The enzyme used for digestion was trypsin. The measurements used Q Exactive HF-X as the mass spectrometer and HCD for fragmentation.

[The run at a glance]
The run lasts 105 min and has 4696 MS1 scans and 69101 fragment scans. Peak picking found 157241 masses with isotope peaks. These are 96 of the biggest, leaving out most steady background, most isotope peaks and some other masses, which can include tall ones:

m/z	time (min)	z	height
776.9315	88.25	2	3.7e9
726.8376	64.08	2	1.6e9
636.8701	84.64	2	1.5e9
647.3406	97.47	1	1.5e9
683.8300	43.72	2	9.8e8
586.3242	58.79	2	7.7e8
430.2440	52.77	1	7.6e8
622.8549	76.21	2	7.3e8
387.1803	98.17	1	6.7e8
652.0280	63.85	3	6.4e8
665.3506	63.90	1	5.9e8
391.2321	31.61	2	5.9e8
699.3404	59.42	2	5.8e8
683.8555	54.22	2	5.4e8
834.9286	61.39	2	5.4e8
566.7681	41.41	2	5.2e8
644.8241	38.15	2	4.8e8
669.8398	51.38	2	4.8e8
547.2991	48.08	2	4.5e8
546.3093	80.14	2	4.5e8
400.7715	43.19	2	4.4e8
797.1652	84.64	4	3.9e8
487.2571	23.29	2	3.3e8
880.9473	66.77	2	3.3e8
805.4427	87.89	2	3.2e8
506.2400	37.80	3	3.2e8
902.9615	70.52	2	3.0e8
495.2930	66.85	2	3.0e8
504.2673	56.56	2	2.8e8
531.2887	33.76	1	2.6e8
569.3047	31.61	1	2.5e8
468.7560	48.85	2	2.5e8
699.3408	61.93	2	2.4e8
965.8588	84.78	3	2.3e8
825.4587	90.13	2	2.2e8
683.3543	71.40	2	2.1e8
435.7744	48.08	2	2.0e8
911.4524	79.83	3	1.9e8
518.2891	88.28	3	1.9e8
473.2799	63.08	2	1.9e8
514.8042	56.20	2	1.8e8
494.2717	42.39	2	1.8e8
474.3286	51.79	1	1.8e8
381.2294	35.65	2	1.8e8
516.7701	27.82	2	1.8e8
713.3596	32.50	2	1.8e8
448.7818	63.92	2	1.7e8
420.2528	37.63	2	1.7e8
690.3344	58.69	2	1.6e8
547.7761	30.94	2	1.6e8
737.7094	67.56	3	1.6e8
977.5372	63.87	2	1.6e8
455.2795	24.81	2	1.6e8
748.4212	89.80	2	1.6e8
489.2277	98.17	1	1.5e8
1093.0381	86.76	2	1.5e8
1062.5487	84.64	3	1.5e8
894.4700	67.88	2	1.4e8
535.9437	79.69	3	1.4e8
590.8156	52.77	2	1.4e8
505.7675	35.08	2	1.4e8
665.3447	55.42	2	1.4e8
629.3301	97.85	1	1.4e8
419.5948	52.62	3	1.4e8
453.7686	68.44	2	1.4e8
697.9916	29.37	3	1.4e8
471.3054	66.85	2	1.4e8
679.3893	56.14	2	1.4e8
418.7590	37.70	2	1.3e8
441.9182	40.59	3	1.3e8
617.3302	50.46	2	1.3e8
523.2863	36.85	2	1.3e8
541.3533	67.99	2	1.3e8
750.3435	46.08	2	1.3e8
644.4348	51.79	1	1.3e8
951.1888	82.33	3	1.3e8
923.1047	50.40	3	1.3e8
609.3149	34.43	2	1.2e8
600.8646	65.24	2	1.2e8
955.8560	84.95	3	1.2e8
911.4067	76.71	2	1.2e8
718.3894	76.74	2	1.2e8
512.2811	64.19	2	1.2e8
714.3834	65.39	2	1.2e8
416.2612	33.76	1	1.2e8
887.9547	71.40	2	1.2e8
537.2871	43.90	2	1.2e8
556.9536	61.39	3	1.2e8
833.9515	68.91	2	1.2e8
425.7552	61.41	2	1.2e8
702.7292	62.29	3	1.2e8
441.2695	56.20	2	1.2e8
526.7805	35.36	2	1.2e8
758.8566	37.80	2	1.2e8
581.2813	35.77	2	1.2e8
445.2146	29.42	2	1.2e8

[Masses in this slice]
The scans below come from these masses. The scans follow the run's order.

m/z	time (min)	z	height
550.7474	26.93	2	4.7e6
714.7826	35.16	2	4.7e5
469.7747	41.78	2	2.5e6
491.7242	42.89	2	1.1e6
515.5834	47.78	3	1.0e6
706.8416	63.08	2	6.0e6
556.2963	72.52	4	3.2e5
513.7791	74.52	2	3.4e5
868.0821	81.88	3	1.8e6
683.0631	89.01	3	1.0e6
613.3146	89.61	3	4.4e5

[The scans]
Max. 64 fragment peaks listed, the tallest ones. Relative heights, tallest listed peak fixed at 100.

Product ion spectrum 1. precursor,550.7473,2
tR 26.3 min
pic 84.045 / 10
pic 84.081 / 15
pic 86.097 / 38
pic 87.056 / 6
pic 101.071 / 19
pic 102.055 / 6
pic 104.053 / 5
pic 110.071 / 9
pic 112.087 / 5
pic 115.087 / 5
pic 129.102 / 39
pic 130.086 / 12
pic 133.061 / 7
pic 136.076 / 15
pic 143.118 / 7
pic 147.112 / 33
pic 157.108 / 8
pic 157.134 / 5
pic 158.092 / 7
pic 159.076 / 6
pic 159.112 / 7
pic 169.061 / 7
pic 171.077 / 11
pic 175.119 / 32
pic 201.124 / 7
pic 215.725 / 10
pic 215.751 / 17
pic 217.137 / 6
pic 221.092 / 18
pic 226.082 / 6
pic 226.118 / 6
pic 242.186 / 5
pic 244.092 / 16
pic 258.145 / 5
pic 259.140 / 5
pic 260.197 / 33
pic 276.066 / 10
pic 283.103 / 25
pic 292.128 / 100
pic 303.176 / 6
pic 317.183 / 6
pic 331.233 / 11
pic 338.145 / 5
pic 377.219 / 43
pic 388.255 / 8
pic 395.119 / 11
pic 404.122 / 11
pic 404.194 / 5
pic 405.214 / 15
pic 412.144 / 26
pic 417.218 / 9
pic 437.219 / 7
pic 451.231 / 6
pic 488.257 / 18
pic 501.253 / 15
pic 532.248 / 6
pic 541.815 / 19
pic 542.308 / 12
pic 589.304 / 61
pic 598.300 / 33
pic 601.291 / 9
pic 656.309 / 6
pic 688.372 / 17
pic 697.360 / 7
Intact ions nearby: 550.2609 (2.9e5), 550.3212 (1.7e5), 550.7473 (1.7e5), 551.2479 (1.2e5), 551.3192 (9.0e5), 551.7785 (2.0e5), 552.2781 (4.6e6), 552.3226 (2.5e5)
Peak annotations:
147.112 y1
404.194 y3
598.300 y5
404.122 b3
129.102 y1-H2O
130.086 y1-NH3
87.056 a1
84.045 imm. E-H2O
84.081 imm. K-NH3
102.055 imm. E
First choice: NC[Carbamidomethyl]EVPPPC[Carbamidomethyl]K
Match confidence: 0.70
Competing matches: NEC[Carbamidomethyl]VPPPC[Carbamidomethyl]K, probability 0.20
These differ by one swap of neighbours.

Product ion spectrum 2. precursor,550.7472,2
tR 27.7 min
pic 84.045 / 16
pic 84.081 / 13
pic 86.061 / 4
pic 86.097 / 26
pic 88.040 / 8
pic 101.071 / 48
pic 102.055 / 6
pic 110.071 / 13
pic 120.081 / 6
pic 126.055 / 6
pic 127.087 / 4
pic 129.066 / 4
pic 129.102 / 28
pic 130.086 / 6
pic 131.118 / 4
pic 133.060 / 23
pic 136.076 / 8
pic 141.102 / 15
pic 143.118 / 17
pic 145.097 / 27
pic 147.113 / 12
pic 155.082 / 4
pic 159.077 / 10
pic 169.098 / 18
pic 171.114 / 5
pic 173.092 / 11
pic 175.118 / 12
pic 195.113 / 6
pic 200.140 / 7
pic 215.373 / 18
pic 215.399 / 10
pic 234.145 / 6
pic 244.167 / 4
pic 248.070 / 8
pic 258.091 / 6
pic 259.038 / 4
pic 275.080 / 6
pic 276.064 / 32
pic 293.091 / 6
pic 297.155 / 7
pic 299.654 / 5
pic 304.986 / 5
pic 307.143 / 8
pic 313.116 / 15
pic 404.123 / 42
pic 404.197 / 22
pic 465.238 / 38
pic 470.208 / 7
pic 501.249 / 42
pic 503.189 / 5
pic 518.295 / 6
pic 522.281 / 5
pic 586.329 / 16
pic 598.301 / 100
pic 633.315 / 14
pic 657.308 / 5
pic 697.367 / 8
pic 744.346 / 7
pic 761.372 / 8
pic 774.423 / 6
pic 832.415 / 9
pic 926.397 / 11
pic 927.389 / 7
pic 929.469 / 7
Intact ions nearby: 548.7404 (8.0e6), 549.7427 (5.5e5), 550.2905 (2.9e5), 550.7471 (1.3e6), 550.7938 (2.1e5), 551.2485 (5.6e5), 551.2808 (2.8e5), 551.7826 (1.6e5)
Peak annotations:
147.113 y1
307.143 y2
404.197 y3
501.249 y4
598.301 y5
299.654 y5++
697.367 y6
275.080 b2
404.123 b3
503.189 b4
129.102 y1-H2O
130.086 y1-NH3
84.045 imm. E-H2O
84.081 imm. K-NH3
102.055 imm. E
First choice: NC[Carbamidomethyl]EVPPPC[Carbamidomethyl]K
Match confidence: 0.99

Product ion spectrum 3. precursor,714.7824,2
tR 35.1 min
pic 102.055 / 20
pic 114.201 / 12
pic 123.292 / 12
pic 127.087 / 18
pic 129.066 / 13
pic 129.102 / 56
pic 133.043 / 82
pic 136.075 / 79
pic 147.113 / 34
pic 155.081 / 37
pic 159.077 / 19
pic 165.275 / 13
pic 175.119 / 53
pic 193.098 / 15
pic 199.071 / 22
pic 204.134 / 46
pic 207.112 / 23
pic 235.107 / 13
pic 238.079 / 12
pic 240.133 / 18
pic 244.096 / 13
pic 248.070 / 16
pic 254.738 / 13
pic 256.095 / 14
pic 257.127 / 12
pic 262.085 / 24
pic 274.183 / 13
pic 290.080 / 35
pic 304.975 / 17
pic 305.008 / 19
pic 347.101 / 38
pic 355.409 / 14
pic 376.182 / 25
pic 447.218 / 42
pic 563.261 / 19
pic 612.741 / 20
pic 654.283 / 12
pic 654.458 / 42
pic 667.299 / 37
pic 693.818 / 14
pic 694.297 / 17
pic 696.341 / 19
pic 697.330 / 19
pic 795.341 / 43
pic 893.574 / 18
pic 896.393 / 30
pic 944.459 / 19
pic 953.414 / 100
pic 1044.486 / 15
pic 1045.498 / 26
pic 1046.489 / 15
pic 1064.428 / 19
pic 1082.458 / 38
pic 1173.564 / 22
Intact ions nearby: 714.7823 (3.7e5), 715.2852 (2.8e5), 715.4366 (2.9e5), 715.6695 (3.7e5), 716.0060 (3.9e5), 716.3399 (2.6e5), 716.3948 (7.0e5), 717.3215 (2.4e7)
Peak annotations:
175.119 y1
274.183 y2
563.261 y4
694.297 y5
795.341 y6
896.393 y7
953.414 y8
1082.458 y9
347.101 b3
612.741 y10-H2O++
159.077 a2
102.055 imm. E
133.043 imm. C(cam)
First choice: DAC[Carbamidomethyl]EGTTMC[Carbamidomethyl]EVR
Match confidence: 0.99

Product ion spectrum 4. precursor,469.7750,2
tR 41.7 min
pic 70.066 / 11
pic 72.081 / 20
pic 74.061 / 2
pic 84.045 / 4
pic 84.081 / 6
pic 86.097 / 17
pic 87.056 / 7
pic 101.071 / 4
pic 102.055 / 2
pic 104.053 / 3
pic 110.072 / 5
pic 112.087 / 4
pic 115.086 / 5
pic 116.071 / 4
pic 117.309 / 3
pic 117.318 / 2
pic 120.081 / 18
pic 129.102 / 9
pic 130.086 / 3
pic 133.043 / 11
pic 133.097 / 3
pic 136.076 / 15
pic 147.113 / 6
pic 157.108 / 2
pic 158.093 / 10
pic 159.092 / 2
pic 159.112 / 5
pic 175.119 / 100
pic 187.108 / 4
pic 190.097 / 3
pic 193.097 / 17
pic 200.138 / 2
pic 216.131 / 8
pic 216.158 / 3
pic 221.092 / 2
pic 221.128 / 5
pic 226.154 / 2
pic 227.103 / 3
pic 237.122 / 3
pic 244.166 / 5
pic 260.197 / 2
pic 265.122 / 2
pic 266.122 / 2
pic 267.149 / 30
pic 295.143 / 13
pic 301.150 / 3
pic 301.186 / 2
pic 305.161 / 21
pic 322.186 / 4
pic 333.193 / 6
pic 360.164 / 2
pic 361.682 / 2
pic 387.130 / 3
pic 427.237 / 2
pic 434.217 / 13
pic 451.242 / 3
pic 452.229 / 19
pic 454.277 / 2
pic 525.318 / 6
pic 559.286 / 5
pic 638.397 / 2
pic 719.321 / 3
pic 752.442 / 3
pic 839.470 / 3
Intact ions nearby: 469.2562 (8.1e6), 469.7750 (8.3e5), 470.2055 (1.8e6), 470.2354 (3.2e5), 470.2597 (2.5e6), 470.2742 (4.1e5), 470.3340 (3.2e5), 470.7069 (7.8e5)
Peak annotations:
147.113 y1
260.197 y2
454.277 y4
525.318 y5
638.397 y6
752.442 y7
839.470 y8
187.108 b2
301.150 b3
129.102 y1-H2O
130.086 y1-NH3
159.112 a2
72.081 imm. V
84.081 imm. K-NH3
86.097 imm. L/I
87.056 imm. N
110.072 imm. H
First choice: VSNIAGHLK
Match confidence: 0.95

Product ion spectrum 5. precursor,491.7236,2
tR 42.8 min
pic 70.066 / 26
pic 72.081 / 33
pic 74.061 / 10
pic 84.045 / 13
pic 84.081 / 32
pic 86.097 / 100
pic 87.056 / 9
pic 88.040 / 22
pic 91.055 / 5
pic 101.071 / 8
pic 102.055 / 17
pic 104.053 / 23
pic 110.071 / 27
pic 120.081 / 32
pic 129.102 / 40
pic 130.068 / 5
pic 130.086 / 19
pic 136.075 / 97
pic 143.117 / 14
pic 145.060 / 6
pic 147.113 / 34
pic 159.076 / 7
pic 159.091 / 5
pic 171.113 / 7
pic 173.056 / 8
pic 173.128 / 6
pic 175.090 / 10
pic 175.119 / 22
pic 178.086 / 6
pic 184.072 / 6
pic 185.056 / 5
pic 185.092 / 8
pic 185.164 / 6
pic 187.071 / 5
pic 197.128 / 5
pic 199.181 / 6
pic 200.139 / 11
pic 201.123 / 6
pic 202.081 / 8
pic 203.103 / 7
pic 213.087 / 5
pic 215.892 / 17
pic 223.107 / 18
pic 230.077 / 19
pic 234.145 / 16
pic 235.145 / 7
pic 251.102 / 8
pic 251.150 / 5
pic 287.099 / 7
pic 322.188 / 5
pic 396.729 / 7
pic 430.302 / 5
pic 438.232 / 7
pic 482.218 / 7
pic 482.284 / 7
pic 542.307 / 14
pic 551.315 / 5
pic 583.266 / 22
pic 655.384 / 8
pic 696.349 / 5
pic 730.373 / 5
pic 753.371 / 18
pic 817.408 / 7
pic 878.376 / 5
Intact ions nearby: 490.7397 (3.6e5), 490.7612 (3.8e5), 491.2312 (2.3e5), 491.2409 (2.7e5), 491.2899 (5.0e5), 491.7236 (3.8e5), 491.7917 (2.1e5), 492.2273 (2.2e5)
Peak annotations:
175.119 y1
322.188 y2
482.218 y3
583.266 y4
696.349 y5
753.371 y6
230.077 b2
287.099 b3
87.056 a1
202.081 a2
74.061 imm. T
86.097 imm. L/I
88.040 imm. D
120.081 imm. F
First choice: NDGLTC[Carbamidomethyl]FR
Match confidence: 0.99

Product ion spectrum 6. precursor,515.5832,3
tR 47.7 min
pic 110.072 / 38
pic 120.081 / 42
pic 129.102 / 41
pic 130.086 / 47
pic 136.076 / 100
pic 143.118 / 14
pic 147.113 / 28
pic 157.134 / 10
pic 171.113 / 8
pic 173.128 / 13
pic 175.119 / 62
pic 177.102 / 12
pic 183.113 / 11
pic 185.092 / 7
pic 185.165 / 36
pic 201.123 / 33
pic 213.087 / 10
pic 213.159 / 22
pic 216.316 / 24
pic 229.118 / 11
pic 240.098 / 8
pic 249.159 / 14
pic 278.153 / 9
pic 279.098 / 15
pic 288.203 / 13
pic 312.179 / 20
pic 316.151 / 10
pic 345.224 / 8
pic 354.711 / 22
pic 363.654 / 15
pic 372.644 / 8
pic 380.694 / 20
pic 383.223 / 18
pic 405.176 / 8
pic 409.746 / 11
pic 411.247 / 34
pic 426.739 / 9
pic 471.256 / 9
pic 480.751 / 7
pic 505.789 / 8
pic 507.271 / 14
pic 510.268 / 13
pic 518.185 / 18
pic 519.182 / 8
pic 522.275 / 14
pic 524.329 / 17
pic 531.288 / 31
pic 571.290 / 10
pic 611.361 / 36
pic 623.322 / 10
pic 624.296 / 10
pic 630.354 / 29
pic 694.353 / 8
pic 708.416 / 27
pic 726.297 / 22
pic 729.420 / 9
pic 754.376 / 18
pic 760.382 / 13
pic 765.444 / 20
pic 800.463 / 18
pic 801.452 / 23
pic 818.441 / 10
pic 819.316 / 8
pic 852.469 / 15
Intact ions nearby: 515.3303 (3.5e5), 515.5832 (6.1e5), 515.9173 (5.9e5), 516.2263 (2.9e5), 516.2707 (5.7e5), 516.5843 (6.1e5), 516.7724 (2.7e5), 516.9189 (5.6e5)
Peak annotations: none
First choice: unknown

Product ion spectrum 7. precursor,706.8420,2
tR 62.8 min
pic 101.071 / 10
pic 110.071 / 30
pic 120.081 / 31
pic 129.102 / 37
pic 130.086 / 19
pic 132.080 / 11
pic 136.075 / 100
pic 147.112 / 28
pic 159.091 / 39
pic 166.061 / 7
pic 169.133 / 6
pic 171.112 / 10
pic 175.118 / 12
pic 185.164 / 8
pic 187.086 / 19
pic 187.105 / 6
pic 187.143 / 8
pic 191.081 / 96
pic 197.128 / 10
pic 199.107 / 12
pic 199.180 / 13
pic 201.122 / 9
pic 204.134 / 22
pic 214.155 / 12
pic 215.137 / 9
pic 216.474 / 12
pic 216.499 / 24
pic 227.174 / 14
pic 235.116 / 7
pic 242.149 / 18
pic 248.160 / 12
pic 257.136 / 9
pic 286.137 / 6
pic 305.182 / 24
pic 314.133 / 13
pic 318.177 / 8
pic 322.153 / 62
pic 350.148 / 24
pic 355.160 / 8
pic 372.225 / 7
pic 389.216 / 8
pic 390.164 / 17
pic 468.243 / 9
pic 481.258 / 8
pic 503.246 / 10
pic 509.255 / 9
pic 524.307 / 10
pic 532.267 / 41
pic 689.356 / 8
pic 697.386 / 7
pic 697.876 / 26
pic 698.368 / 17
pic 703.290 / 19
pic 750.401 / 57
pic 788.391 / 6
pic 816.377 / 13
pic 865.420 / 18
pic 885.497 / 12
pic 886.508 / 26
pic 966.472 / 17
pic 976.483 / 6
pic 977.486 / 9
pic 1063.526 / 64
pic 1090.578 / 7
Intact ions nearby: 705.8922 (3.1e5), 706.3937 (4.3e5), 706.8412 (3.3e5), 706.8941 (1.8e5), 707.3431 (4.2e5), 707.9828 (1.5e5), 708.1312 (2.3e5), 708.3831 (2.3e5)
Peak annotations:
147.112 y1
248.160 y2
524.307 y4
750.401 y6
865.420 y7
966.472 y8
1063.526 y9
532.267 y9++
350.148 b2
129.102 y1-H2O
130.086 y1-NH3
322.153 a2
171.112 PT-CO internal
187.143 IT-CO internal
197.128 IT-H2O internal
199.107 PT internal
215.137 IT internal
314.133 PTD internal
390.164 PEY internal
503.246 PEYI internal
703.290 PTDPEY internal
136.075 imm. Y
159.091 imm. W
First choice: YWPTDPEYITK
Match confidence: 0.99

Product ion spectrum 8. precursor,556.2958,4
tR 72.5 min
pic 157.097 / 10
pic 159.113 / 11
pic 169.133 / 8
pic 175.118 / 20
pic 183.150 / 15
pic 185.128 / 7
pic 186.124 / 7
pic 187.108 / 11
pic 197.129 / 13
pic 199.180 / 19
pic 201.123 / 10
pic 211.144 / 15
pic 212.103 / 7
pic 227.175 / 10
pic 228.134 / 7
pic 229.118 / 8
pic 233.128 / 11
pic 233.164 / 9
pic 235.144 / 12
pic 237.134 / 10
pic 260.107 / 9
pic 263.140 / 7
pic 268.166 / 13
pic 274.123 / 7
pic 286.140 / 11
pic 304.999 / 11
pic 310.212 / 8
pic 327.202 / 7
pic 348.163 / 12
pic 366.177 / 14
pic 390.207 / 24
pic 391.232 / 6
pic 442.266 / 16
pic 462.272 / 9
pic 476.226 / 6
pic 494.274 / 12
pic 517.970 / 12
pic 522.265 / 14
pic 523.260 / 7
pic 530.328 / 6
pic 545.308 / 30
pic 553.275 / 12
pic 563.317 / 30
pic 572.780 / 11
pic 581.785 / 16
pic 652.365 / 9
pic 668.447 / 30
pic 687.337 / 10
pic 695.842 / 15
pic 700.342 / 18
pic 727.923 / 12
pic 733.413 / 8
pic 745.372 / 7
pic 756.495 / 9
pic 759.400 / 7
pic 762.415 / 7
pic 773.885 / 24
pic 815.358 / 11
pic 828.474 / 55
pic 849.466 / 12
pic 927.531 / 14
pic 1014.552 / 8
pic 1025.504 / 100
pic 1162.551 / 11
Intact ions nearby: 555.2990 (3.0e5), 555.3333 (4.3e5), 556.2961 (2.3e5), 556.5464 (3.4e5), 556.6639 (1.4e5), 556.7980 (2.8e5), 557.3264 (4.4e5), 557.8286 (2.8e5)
Peak annotations:
175.118 y1
390.207 y3
553.275 y4
700.342 y5
815.358 y6
1025.504 y8
1162.551 y9
581.785 y9++
695.842 y11++
745.372 y12++
773.885 y13++
391.232 b3
462.272 b4
563.317 b5
733.413 b7
572.780 y9-H2O++
687.337 y11-NH3++
545.308 b5-H2O
157.097 GV internal
183.150 PL-CO internal
201.123 VE-CO internal
211.144 PL internal
229.118 VE internal
235.144 YV-CO internal
237.134 VH internal
263.140 YV internal
286.140 GVE internal
348.163 EVH-H2O internal
366.177 EVH internal
First choice: KYVATLGVEVHPLDFYTNR
Match confidence: 0.99

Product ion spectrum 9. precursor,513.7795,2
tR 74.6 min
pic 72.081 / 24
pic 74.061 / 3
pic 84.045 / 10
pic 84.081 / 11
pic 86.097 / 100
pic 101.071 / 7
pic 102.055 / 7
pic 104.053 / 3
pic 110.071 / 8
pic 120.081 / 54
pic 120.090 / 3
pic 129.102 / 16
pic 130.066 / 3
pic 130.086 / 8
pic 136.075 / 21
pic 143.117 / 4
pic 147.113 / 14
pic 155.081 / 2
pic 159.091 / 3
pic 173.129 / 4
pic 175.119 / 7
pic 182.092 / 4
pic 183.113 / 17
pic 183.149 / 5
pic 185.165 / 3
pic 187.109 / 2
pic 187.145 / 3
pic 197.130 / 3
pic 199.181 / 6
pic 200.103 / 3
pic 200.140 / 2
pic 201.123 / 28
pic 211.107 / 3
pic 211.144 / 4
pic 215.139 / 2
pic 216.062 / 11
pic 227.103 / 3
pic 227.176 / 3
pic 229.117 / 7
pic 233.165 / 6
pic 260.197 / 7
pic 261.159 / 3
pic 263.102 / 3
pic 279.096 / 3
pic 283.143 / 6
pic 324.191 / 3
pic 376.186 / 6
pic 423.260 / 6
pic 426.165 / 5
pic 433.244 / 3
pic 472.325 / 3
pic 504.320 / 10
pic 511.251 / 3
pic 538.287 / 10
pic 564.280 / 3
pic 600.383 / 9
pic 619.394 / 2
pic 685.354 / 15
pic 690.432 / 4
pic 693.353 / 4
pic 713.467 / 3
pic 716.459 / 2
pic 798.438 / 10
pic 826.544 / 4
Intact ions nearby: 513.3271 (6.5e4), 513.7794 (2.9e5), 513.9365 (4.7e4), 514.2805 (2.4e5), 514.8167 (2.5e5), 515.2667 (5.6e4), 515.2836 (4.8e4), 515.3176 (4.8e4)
Peak annotations:
147.113 y1
260.197 y2
423.260 y3
538.287 y4
685.354 y5
798.438 y6
229.117 b2
129.102 y1-H2O
130.086 y1-NH3
211.107 b2-H2O
324.191 b3-H2O
102.055 a1
201.123 a2
233.165 LF-CO internal
261.159 LF internal
263.102 FD internal
279.096 DY internal
376.186 LFD internal
426.165 FDY internal
72.081 imm. V
84.045 imm. E-H2O
84.081 imm. K-NH3
86.097 imm. L/I
120.081 imm. F
136.075 imm. Y
First choice: EVLFDYLK
Match confidence: 0.99
Looks chimeric with: QALIQLLAR [z=2] - y1 175.119, b2 200.103, y4 472.325, y5 600.383, y6 713.467, y7 826.544

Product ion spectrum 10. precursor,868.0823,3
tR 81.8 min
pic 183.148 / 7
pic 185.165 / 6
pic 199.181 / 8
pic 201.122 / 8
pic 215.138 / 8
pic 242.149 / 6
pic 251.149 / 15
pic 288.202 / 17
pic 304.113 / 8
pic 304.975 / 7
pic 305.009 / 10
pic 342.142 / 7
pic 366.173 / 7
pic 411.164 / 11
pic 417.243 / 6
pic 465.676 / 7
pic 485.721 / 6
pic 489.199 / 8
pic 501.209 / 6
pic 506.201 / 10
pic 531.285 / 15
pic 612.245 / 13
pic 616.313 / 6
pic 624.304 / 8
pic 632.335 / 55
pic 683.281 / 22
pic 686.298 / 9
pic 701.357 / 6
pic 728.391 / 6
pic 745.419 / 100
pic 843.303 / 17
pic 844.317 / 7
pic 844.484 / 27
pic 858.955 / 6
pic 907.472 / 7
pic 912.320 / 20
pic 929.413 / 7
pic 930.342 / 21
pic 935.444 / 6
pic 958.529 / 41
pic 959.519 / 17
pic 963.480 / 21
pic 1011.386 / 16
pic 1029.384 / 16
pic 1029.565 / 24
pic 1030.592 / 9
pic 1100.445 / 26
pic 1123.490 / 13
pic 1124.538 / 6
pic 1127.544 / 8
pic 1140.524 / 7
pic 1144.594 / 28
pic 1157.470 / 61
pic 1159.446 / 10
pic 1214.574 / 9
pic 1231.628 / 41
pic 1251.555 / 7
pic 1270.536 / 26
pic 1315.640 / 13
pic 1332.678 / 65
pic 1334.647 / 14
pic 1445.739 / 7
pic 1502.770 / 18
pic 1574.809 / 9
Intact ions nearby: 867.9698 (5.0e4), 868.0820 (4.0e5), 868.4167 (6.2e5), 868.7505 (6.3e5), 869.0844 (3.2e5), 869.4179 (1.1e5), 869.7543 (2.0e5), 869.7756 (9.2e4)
Peak annotations:
288.202 y2
417.243 y3
531.285 y4
632.335 y5
745.419 y6
844.484 y7
958.529 y8
1029.565 y9
1144.594 y10
1231.628 y11
616.313 y11++
1332.678 y12
1445.739 y13
1502.770 y14
251.149 b2
366.173 b3
612.245 b5
683.281 b6
342.142 b6++
843.303 b7
930.342 b8
465.676 b8++
1100.445 b10
1157.470 b11
1270.536 b12
686.298 b13++
929.413 b18++
1214.574 b23++
728.391 y6-NH3
1315.640 y12-NH3
912.320 b8-H2O
1011.386 b9-H2O
506.201 b9-H2O++
215.138 IT internal
242.149 AGI internal
304.113 TSD internal
First choice: LHDDMAC[Carbamidomethyl]SVAGITSDANVLTNELR
Match confidence: 0.99

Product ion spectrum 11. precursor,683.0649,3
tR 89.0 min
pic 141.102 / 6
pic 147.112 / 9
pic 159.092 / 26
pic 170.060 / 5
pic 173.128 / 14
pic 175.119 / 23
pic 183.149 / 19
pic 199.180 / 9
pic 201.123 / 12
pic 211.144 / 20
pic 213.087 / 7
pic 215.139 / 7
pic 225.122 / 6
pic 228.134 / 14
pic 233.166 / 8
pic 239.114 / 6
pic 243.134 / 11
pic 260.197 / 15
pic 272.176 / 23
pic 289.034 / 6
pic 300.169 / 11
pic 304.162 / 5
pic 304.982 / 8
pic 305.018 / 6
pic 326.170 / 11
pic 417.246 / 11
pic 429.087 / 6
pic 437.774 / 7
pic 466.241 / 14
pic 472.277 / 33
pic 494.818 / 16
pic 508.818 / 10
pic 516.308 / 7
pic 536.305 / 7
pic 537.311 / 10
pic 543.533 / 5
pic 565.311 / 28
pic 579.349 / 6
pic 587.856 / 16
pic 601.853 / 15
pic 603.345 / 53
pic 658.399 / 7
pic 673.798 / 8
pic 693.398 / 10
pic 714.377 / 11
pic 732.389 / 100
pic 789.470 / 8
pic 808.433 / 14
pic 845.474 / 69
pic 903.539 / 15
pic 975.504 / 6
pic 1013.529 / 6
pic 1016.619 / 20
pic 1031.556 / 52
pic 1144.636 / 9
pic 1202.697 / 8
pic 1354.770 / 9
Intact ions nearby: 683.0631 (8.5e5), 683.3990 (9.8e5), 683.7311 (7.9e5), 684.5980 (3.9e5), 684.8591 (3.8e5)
Peak annotations:
175.119 y1
304.162 y2
417.246 y3
516.308 y4
603.345 y5
732.389 y6
845.474 y7
1031.556 y8
1144.636 y9
1354.770 y11
228.134 b2
466.241 b4
565.311 b5
693.398 b6
903.539 b8
1016.619 b9
508.818 b9++
1202.697 b10
601.853 b10++
658.399 b11++
714.377 y6-H2O
1013.529 y8-H2O
537.311 a5
183.149 PL-CO internal
211.144 PL internal
215.139 IE-CO internal
225.122 IE-H2O internal
239.114 TH internal
243.134 IE internal
272.176 IW-CO internal
300.169 IW internal
159.092 imm. W
First choice: LNTHVKPLIWIESVIER
Match confidence: 0.99

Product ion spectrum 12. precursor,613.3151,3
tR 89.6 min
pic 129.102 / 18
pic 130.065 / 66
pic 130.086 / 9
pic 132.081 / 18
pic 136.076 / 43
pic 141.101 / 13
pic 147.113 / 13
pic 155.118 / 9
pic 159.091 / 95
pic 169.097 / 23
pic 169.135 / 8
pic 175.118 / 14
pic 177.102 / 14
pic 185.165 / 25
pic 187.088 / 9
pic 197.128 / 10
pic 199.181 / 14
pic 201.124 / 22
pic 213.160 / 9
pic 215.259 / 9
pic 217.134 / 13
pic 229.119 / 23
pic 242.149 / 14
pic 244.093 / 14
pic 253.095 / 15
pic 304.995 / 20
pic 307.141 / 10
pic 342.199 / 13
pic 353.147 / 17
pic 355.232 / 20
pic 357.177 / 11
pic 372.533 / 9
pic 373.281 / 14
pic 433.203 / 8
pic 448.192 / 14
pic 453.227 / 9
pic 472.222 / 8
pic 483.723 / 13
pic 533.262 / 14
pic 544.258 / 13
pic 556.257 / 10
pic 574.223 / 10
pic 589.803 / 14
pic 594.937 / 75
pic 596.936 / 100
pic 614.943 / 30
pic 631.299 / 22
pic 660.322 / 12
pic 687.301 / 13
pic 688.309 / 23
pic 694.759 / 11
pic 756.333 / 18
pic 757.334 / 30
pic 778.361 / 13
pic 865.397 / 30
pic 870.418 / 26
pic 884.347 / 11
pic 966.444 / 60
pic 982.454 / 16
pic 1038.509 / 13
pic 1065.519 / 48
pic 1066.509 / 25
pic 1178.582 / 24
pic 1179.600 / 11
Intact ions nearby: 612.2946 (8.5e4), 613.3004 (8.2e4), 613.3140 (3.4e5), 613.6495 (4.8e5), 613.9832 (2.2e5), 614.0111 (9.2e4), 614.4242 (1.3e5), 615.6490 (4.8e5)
Peak annotations:
175.118 y1
544.258 y4
631.299 y5
778.361 y6
865.397 y7
433.203 y7++
966.444 y8
483.723 y8++
1065.519 y9
533.262 y9++
1178.582 y10
589.803 y10++
129.102 a2
342.199 DII internal
357.177 QDI internal
First choice: VGFQDIIVTSFSHMTR
Match confidence: 0.99

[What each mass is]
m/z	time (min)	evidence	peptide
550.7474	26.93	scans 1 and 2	NC[Carbamidomethyl]EVPPPC[Carbamidomethyl]K
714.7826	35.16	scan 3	DAC[Carbamidomethyl]EGTTMC[Carbamidomethyl]EVR
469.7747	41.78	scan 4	VSNIAGHLK
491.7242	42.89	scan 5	NDGLTC[Carbamidomethyl]FR
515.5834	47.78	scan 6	unknown
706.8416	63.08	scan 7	YWPTDPEYITK
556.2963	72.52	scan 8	KYVATLGVEVHPLDFYTNR
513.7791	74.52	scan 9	EVLFDYLK
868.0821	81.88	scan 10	LHDDMAC[Carbamidomethyl]SVAGITSDANVLTNELR
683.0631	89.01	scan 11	LNTHVKPLIWIESVIER
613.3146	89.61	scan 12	VGFQDIIVTSFSHMTR